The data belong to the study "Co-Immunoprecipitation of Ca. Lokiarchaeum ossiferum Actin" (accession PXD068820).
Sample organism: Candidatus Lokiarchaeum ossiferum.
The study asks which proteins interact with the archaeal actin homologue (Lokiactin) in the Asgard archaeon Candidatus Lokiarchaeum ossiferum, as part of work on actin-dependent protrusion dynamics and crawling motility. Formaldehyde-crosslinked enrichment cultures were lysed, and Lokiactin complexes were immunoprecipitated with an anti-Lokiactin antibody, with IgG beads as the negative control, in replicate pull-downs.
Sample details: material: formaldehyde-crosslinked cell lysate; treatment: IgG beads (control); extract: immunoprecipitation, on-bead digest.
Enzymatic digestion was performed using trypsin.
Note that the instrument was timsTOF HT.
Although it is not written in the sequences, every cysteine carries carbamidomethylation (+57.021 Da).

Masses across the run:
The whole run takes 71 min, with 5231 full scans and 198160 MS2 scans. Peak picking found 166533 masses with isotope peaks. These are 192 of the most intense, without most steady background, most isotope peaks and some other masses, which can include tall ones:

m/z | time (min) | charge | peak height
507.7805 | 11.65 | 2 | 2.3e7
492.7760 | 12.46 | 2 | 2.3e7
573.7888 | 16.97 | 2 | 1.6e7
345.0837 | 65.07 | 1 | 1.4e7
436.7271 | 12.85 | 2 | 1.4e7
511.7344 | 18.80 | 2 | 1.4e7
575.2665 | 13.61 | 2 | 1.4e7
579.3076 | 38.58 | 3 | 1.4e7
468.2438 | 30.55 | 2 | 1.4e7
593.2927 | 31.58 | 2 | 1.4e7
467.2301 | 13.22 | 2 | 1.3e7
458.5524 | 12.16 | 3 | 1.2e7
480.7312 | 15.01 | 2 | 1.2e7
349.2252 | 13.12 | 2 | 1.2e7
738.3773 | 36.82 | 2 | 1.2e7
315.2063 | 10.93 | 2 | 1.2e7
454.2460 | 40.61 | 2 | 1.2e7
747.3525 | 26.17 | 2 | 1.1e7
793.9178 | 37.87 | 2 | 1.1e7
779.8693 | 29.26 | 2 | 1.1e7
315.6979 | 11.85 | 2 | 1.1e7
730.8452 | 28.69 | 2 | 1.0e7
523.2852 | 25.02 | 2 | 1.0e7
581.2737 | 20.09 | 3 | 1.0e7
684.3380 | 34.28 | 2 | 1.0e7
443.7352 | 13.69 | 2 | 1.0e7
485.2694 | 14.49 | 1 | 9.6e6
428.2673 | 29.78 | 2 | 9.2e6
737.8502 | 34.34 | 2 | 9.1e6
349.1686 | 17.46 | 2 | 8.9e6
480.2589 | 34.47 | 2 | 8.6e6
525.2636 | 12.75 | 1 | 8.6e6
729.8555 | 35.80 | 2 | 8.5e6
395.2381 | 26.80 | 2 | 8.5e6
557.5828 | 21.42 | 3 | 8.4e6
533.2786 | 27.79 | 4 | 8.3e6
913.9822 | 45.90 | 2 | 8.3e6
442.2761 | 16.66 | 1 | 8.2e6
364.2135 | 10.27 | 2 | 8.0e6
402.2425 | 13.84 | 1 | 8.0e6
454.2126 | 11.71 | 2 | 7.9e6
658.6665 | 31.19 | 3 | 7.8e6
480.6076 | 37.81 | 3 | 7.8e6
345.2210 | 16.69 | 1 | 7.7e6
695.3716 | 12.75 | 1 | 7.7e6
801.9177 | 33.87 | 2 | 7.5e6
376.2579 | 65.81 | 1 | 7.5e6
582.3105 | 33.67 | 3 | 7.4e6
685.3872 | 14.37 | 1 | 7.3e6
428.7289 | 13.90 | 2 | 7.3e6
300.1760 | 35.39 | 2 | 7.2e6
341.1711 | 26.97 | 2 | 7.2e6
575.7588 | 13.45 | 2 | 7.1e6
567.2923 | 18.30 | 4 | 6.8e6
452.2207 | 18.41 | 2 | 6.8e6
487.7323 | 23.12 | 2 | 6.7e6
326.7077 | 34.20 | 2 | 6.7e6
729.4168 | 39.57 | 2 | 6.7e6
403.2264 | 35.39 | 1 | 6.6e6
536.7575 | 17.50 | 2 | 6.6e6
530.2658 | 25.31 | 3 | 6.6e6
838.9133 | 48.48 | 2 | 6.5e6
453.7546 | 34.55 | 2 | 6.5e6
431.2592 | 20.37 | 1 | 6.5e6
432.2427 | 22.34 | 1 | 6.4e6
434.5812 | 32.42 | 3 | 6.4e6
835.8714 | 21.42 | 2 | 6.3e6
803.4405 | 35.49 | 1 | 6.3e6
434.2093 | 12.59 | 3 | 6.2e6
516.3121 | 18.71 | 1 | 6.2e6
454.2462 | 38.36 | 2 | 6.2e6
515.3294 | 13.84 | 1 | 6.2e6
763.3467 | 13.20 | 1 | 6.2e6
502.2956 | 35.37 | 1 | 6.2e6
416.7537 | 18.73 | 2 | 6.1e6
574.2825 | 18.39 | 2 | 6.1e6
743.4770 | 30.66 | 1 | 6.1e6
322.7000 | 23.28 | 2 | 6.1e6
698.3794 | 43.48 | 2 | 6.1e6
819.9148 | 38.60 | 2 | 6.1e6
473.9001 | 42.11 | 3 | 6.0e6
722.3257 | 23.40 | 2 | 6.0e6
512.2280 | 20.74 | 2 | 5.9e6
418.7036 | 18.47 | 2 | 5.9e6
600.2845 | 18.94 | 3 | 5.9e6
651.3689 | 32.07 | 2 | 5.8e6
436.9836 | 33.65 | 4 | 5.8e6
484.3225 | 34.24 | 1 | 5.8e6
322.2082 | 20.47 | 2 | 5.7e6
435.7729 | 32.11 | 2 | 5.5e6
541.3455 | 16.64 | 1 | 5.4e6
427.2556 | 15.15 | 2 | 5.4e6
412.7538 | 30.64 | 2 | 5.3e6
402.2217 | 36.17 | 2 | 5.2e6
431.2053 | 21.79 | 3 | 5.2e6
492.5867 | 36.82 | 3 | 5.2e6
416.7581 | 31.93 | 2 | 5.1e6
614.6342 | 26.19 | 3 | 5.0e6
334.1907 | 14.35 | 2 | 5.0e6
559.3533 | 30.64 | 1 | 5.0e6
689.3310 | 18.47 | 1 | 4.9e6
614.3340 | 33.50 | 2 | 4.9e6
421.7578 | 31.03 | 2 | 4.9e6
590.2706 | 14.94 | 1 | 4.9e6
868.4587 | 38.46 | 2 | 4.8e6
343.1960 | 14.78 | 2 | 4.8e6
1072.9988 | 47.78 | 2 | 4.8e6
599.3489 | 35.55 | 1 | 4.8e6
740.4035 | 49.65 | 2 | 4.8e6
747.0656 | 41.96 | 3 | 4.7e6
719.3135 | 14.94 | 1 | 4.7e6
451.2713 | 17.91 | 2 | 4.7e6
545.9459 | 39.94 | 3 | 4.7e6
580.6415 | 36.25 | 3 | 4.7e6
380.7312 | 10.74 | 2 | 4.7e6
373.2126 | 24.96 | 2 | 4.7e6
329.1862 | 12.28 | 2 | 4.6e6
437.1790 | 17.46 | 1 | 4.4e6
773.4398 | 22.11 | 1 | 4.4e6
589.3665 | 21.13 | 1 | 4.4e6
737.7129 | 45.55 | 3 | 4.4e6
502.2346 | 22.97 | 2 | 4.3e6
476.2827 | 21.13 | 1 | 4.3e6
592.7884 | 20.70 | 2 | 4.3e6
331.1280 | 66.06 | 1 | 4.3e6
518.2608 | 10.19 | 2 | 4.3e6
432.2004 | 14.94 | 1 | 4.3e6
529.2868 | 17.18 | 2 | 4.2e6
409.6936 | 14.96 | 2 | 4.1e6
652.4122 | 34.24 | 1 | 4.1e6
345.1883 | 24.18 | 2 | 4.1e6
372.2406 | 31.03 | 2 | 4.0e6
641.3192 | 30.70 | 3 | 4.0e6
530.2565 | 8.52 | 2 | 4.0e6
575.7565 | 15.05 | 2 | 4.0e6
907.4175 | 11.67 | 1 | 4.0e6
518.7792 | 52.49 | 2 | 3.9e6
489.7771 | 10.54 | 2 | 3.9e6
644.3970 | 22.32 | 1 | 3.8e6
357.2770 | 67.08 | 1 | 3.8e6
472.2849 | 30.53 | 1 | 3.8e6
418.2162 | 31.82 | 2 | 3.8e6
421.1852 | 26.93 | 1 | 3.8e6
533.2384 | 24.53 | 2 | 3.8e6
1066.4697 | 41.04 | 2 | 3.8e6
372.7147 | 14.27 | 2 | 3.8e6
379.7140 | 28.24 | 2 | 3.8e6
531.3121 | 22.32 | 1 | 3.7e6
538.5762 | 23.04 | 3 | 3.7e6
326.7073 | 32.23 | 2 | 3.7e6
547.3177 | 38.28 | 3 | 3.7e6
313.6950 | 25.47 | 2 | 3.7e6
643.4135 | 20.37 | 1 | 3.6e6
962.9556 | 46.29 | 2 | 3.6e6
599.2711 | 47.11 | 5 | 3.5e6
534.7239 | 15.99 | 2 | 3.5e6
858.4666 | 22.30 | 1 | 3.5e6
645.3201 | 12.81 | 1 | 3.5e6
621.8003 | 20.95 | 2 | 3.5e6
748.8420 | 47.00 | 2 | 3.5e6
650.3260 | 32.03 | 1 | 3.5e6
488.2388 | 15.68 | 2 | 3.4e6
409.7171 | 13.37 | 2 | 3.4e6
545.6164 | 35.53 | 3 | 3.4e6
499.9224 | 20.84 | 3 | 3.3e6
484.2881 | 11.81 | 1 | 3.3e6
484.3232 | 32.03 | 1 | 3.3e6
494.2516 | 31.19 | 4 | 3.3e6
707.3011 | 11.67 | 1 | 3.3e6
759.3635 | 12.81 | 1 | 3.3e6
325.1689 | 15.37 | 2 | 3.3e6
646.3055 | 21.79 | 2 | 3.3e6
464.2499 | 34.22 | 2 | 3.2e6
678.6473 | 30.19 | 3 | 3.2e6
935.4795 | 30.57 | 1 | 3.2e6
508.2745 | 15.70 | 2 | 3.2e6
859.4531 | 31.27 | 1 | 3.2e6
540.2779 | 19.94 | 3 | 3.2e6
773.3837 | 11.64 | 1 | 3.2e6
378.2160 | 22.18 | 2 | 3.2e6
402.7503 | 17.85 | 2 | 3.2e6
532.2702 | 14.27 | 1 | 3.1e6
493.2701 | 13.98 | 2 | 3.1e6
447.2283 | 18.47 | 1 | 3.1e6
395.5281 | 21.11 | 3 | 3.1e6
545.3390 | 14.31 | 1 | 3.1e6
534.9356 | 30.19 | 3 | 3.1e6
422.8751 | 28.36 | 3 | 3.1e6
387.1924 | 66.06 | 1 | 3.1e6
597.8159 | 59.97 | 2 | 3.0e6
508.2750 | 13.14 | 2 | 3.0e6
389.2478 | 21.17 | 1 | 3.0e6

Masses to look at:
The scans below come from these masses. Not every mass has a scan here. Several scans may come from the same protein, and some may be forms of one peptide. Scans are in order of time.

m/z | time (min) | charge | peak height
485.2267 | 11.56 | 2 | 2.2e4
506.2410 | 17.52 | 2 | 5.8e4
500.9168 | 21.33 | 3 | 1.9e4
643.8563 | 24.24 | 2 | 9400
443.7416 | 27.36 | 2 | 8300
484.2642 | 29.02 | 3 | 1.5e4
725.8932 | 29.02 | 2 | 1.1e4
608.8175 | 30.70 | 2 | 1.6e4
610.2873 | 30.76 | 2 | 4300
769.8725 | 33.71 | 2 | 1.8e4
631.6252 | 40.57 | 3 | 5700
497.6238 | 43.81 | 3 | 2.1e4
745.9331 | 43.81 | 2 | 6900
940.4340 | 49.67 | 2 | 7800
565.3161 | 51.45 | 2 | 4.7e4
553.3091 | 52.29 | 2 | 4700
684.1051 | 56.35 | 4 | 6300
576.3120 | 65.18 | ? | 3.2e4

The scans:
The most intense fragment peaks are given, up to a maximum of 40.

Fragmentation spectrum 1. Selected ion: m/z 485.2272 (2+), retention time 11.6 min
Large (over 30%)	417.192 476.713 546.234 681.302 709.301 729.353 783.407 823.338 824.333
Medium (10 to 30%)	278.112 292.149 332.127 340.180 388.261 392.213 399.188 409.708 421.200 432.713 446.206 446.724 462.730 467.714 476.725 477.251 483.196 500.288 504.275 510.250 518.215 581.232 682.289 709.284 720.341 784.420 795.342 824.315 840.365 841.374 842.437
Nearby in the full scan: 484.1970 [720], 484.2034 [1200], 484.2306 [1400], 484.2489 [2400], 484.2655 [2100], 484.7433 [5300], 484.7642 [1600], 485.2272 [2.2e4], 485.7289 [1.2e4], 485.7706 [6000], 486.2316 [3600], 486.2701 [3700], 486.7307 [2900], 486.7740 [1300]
Putative peptide: RMEEYNK 75%
Assigned peaks: b3-H2O = 399.188, b3 = 417.192, precursor-NH3²⁺ = 476.713, b4 = 546.234, a5 = 681.302, b5 = 709.301, y6-H2O = 795.342, b6 = 823.338

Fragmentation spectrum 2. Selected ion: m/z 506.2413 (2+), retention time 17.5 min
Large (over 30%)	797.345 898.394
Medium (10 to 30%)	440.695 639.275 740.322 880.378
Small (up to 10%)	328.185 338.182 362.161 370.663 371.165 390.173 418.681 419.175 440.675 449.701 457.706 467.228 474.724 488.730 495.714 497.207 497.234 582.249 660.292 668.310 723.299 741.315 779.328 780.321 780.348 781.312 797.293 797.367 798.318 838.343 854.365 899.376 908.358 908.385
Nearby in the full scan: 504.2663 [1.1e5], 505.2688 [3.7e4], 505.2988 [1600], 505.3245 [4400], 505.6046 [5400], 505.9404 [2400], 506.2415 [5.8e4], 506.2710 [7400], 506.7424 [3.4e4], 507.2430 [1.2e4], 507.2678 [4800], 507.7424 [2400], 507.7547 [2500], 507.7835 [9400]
Putative peptide: ITGTGDEYR 99%
Assigned peaks: y2 = 338.182, y6²⁺ = 370.663, y7-H2O²⁺ = 390.173, y8-H2O²⁺ = 440.695, y8²⁺ = 449.701, y3 = 467.228, precursor-H2O²⁺ = 497.234, y4 = 582.249, y5 = 639.275, y6-NH3 = 723.299, y6 = 740.322, y7-H2O = 779.328, y7-NH3 = 780.321, y7 = 797.345, y8-H2O = 880.378, y8 = 898.394

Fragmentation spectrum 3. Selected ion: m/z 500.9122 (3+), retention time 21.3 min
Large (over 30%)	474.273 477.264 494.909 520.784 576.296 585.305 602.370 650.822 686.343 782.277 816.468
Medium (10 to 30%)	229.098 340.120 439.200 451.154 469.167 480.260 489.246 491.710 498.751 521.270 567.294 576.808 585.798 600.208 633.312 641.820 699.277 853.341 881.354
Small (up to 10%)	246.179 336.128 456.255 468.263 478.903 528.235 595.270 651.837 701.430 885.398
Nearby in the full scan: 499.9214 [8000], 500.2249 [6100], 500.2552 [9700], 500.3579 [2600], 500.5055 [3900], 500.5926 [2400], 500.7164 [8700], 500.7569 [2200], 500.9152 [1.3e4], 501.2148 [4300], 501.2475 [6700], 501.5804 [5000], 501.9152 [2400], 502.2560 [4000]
Putative peptide: EAMESHDVKPMVK 99%
Assigned peaks: y2 = 246.179, y8-H2O²⁺ = 468.263, internal ESHD = 469.167, y4 = 474.273, y8²⁺ = 477.264, internal HDVK = 480.260, precursor-H2O³⁺ = 494.909, y9²⁺ = 520.784, y10-H2O²⁺ = 576.296, y10²⁺ = 585.305, y5 = 602.370, y11-H2O²⁺ = 641.820, y11²⁺ = 650.822, y12²⁺ = 686.343, y6 = 701.430, b7-H2O = 782.277, y7 = 816.468, b8-H2O = 881.354

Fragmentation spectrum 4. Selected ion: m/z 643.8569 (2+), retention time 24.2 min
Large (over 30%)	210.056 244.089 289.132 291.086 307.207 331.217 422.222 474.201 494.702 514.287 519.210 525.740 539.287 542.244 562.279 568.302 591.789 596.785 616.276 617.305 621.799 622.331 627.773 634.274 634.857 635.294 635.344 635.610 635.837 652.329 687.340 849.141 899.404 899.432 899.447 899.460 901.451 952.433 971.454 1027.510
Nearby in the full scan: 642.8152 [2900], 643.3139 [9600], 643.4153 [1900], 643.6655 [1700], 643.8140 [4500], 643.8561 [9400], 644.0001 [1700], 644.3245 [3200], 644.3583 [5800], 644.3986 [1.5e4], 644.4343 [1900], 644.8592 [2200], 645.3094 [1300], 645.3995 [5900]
Putative peptide: QRVAEVTDQIK 60%
Assigned peaks: precursor-H2O²⁺ = 634.857, precursor-NH3²⁺ = 635.344, b8 = 899.460, b9 = 1027.510

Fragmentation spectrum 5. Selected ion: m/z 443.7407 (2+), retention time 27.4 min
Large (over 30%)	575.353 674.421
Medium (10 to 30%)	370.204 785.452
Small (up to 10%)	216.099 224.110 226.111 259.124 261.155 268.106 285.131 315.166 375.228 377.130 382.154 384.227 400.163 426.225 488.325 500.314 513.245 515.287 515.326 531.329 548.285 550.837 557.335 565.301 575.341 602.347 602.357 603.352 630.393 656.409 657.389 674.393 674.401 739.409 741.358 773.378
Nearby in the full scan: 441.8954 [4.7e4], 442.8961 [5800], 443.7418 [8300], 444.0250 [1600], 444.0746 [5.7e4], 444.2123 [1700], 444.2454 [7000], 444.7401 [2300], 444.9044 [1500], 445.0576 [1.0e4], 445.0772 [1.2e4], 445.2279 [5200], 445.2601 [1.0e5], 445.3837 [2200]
Putative peptide: FHDLLNK 90%
Assigned peaks: y2 = 261.155, b2 = 285.131, y6²⁺ = 370.204, b3-H2O = 382.154, b3 = 400.163, b4 = 513.245, y5 = 602.347, y6 = 739.409

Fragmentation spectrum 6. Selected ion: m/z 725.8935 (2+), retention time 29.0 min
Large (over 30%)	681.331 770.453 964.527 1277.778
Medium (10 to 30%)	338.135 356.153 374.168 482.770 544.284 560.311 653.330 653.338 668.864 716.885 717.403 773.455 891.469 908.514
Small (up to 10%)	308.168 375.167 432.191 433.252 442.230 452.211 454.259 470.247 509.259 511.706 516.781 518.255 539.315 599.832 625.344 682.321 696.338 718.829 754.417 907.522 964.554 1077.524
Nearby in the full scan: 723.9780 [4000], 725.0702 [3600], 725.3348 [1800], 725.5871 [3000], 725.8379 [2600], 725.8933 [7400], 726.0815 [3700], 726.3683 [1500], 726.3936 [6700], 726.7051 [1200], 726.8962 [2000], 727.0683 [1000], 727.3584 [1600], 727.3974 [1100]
Putative peptide: GGSTAIGHPLGASGIR 90%
Assigned peaks: b5-H2O = 356.153, b5 = 374.168, y9²⁺ = 454.259, y10²⁺ = 482.770, y11²⁺ = 539.315, y6 = 560.311, y13²⁺ = 625.344, a8 = 653.338, y14²⁺ = 668.864, b8 = 681.331, precursor-H2O²⁺ = 716.885, y8 = 770.453, b10 = 891.469, y9 = 907.522, y10 = 964.527

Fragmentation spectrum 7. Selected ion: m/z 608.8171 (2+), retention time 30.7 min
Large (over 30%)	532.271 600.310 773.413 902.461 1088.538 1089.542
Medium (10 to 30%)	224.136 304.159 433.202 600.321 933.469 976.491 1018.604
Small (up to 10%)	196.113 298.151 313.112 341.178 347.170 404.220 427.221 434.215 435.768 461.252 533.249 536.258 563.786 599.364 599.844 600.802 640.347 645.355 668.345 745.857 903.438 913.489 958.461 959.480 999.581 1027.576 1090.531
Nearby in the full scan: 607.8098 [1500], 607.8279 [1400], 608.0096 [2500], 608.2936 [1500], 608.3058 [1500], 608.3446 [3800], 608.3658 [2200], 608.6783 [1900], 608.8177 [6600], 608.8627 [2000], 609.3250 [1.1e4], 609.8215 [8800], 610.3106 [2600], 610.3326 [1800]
Putative peptide: KWEQLVEER 99%
Assigned peaks: b2-NH3 = 298.151, y2 = 304.159, y3 = 433.202, y4 = 532.271, y8-NH3²⁺ = 536.258, precursor-NH3²⁺ = 600.310, y5 = 645.355, b5-NH3 = 668.345, y6 = 773.413, y7 = 902.461, b7 = 913.489, y8 = 1088.538, y8+i = 1089.542

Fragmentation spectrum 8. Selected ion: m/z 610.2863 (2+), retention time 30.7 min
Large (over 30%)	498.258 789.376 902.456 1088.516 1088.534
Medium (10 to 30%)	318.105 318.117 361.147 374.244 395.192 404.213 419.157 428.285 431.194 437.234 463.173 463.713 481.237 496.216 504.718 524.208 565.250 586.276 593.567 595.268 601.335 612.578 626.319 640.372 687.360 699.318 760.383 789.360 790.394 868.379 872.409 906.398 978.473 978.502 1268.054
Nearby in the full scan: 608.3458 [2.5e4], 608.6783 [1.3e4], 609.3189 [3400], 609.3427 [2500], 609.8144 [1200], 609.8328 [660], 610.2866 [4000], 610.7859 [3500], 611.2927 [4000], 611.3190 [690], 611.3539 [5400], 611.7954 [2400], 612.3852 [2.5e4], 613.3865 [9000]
Putative peptide: MGELYQSYTK 99%
Assigned peaks: b3 = 318.117, y6²⁺ = 395.192, b4 = 431.194, y4-NH3 = 481.237, y4 = 498.258, y5 = 626.319, y6 = 789.376, y7 = 902.456, y9 = 1088.534

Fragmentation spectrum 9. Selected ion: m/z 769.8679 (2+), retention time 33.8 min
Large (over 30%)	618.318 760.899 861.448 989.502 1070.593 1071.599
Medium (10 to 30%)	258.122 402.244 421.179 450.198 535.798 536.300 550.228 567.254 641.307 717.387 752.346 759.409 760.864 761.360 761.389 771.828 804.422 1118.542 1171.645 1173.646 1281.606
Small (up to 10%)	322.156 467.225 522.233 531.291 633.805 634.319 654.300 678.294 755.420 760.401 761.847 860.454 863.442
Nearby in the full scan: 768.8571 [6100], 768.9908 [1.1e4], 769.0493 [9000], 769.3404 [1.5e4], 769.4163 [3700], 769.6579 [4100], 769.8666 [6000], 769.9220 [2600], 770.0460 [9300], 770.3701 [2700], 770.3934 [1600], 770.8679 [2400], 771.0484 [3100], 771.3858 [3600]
Putative peptide: AWYEQGSVSEVQR 99%
Assigned peaks: b2 = 258.122, y3 = 402.244, a4 = 522.233, y4 = 531.291, b4 = 550.228, y5 = 618.318, y11²⁺ = 641.307, b5 = 678.294, y6 = 717.387, precursor-H2O²⁺ = 760.864, precursor-NH3²⁺ = 761.360, y7 = 804.422, y8 = 861.448, y9 = 989.502, y10 = 1118.542, y11 = 1281.606

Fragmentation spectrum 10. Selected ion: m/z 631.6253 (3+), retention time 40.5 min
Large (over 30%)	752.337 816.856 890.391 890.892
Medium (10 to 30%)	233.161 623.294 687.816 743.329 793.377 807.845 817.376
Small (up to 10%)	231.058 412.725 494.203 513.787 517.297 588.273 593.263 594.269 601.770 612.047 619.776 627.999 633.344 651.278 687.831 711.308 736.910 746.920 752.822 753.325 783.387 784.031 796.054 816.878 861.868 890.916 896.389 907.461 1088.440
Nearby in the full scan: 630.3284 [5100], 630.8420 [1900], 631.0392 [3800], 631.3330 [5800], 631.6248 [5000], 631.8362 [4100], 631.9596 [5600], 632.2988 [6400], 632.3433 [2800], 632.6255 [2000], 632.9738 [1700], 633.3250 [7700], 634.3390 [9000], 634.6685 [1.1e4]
Putative peptide: LFEEESDHITVEDMAK 99%
Assigned peaks: b8²⁺ = 494.203, y5 = 593.263, y11²⁺ = 623.294, y12²⁺ = 687.816, y13-H2O²⁺ = 743.329, y13²⁺ = 752.337, y7 = 793.377, y14-H2O²⁺ = 807.845, y14²⁺ = 816.856, y15²⁺ = 890.391, y15²⁺+i = 890.892

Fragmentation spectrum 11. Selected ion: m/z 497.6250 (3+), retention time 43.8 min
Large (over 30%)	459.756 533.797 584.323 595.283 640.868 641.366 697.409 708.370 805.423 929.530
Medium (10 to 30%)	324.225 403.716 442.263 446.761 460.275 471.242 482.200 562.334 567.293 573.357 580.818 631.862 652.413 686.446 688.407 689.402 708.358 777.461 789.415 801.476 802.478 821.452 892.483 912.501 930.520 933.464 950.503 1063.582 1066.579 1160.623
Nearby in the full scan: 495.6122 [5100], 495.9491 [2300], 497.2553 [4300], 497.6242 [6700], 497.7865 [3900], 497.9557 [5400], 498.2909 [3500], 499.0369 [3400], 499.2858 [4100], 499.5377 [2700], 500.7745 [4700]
Putative peptide: PIITHQDLIELAK 99%
Assigned peaks: b3 = 324.225, y4-H2O = 442.263, b8²⁺ = 459.756, y4 = 460.275, internal DLIE = 471.242, internal THQD = 482.200, y9²⁺ = 533.797, b5 = 562.334, y5 = 573.357, b10²⁺ = 580.818, y10²⁺ = 584.323, y11-H2O²⁺ = 631.862, y11²⁺ = 640.868, y11²⁺+i = 641.366, y6 = 686.446, y12-H2O²⁺ = 688.407, y12²⁺ = 697.409, y7 = 801.476, b7 = 805.423, y8-NH3 = 912.501, y8 = 929.530, y9 = 1066.579, b10 = 1160.623

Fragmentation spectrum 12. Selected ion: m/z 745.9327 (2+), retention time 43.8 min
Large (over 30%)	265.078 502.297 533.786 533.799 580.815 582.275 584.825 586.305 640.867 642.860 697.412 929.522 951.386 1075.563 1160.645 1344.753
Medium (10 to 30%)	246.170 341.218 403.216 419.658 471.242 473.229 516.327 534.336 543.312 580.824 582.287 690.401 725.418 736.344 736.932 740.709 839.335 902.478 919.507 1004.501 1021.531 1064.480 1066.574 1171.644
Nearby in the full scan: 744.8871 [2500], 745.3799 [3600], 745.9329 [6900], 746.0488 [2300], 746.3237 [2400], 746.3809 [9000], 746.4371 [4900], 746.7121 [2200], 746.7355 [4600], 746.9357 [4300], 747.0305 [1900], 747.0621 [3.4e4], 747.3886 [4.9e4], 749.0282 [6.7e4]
Same neutral mass as scan 11, at another charge and at about the same time. Shared peaks include scan 11's b10, b10²⁺, y8, y9, y9²⁺, y11²⁺ and y12²⁺.
Putative peptide: PIITHQDLIELAK 99%
Assigned peaks: b7²⁺ = 403.216, y9²⁺ = 533.799, b10²⁺ = 580.815, y11²⁺ = 640.867, b6 = 690.401, y12²⁺ = 697.412, precursor-H2O²⁺ = 736.932, y8 = 929.522, y9 = 1066.574, b10 = 1160.645, b12 = 1344.753

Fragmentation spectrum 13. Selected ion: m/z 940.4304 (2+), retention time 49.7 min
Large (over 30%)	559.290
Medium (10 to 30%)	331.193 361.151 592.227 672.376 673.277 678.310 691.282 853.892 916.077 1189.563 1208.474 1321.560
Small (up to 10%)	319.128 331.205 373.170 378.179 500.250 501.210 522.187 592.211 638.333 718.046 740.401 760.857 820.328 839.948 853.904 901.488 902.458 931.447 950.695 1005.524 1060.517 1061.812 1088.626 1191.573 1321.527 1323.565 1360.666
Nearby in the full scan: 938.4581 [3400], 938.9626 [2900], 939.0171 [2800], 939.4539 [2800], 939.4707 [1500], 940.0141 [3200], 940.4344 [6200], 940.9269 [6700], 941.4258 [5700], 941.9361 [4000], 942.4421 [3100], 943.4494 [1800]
Putative peptide: SSWCAVECEVIPMPSK 90%
Assigned peaks: y3 = 331.193, b3 = 361.151, y5 = 559.290, b5 = 592.211, y6 = 672.376, b6-H2O = 673.277, b6 = 691.282, b7 = 820.328, y9 = 1060.517, y10 = 1189.563, b10 = 1208.474, b11 = 1321.560

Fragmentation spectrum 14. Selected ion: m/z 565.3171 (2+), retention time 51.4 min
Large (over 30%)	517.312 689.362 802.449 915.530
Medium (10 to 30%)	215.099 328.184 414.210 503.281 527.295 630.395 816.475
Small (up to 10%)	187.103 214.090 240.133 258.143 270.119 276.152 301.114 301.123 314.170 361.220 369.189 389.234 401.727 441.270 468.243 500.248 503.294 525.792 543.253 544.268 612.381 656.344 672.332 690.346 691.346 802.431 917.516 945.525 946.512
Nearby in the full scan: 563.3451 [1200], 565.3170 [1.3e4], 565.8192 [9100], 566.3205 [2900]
Putative peptide: DVLIWNIEK 99%
Assigned peaks: b2 = 215.099, y2-H2O = 258.143, y2 = 276.152, b3 = 328.184, y3 = 389.234, y6²⁺ = 401.727, internal IWN = 414.210, b4 = 441.270, y4 = 503.281, internal LIWN = 527.295, internal WNIE = 543.253, y5-NH3 = 672.332, y5 = 689.362, y6 = 802.449, y7 = 915.530

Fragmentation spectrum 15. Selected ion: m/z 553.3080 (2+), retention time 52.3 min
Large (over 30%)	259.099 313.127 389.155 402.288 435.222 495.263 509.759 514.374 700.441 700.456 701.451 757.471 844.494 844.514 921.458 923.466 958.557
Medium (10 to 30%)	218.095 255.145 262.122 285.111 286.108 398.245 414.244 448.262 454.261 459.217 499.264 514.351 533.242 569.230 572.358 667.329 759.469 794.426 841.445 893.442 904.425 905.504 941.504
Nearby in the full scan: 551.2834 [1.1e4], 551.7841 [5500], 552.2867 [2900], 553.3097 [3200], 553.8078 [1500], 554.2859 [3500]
Putative peptide: FNSGWILIR 99%
Assigned peaks: b2 = 262.122, b4-NH3 = 389.155, y7-NH3²⁺ = 414.244, y4 = 514.374, y5 = 700.456, y6 = 757.471, y7 = 844.494, y8-NH3 = 941.504, y8 = 958.557

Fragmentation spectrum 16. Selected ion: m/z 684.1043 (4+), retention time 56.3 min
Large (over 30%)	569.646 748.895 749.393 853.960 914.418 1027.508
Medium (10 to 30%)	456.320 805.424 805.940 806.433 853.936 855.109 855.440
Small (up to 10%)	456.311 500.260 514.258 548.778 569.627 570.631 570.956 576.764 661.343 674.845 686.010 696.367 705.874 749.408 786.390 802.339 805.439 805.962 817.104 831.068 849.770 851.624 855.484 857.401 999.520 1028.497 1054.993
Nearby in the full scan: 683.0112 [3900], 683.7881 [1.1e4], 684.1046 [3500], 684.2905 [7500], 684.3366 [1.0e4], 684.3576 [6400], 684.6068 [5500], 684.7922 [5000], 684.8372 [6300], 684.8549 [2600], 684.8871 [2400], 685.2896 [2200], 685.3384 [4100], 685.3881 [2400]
Putative peptide: GIDERVDELPISAYRDDFSVPVLK 90%
Assigned peaks: y4 = 456.320, b9²⁺ = 514.258, y15³⁺ = 569.646, y11-NH3²⁺ = 661.343, y12-H2O²⁺ = 696.367, y13²⁺ = 748.895, y13²⁺+i = 749.393, y14²⁺ = 805.439, y15²⁺ = 853.960, y22³⁺ = 855.109, y22³⁺+i = 855.440, b8 = 914.418, a9 = 999.520, b9 = 1027.508

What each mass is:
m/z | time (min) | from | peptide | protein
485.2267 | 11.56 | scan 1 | RMEEYNK (uncertain) | Chromosome partition protein Smc (A0ABY6HUL0), if the peptide is right
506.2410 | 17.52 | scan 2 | ITGTGDEYR | DUF11 domain-containing protein (A0ABY6HWE5)
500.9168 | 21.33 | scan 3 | EAMESHDVKPMVK | 3-ketoacyl-CoA thiolase (A0ABY6HRK5)
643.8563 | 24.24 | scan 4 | QRVAEVTDQIK (uncertain) | Chromosome partition protein Smc (A0ABY6HUL0), if the peptide is right
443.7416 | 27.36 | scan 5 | FHDLLNK | Iron-sulfur flavoprotein (A0ABY6HY48)
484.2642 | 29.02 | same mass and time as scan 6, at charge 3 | GGSTAIGHPLGASGIR | 3-ketoacyl-CoA thiolase (A0ABY6HRK5)
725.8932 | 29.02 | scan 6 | GGSTAIGHPLGASGIR | 3-ketoacyl-CoA thiolase (A0ABY6HRK5)
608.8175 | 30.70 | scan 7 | KWEQLVEER | Chromosome partition protein Smc (A0ABY6HUL0)
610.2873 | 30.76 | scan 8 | MGELYQSYTK | Chromosome partition protein Smc (A0ABY6HUL0)
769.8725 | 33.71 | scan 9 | AWYEQGSVSEVQR | Phosphoglucomutase/phosphomannomutase (A0ABY6I0Y3)
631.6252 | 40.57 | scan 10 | LFEEESDHITVEDMAK | 3-ketoacyl-CoA thiolase (A0ABY6HRK5)
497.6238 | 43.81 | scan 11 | PIITHQDLIELAK | Chromosome partition protein Smc (A0ABY6HUL0)
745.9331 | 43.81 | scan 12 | PIITHQDLIELAK | Chromosome partition protein Smc (A0ABY6HUL0)
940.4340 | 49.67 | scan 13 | SSWCAVECEVIPMPSK | Flavin reductase like domain-containing protein (A0ABY6HWP9)
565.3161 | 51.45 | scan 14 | DVLIWNIEK | DUF11 domain-containing protein (A0ABY6HWE5)
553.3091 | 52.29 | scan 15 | FNSGWILIR | Phosphoglucomutase/phosphomannomutase (A0ABY6I0Y3)
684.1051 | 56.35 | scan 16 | GIDERVDELPISAYRDDFSVPVLK | Flavin reductase like domain-containing protein (A0ABY6HWP9)
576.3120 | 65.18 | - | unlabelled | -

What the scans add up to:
- Scans 2 and 14: 2 peptides of DUF11 domain-containing protein (NEF87_004105, A0ABY6HWE5). These scans cover residues 727-735 and 748-756 of its 764 residues.
- Scans 3, 6 and 10: 3 peptides of 3-ketoacyl-CoA thiolase (NEF87_002423, A0ABY6HRK5). These scans cover residues 178-193, 304-316 and 383-398 of its 436 residues.
- Scans 7, 8, 11 and 12: 3 peptides of Chromosome partition protein Smc (NEF87_002546, A0ABY6HUL0). These scans cover residues 2-14, 40-49 and 180-188 of its 206 residues. Scans 1 and 4 may belong here too.
- Scans 9 and 15: 2 peptides of Phosphoglucomutase/phosphomannomutase (NEF87_004644, A0ABY6I0Y3). These scans cover residues 142-154 and 431-439 of its 480 residues.
- Scans 13 and 16: 2 peptides of Flavin reductase like domain-containing protein (NEF87_004227, A0ABY6HWP9). These scans cover residues 110-149 of its 257 residues.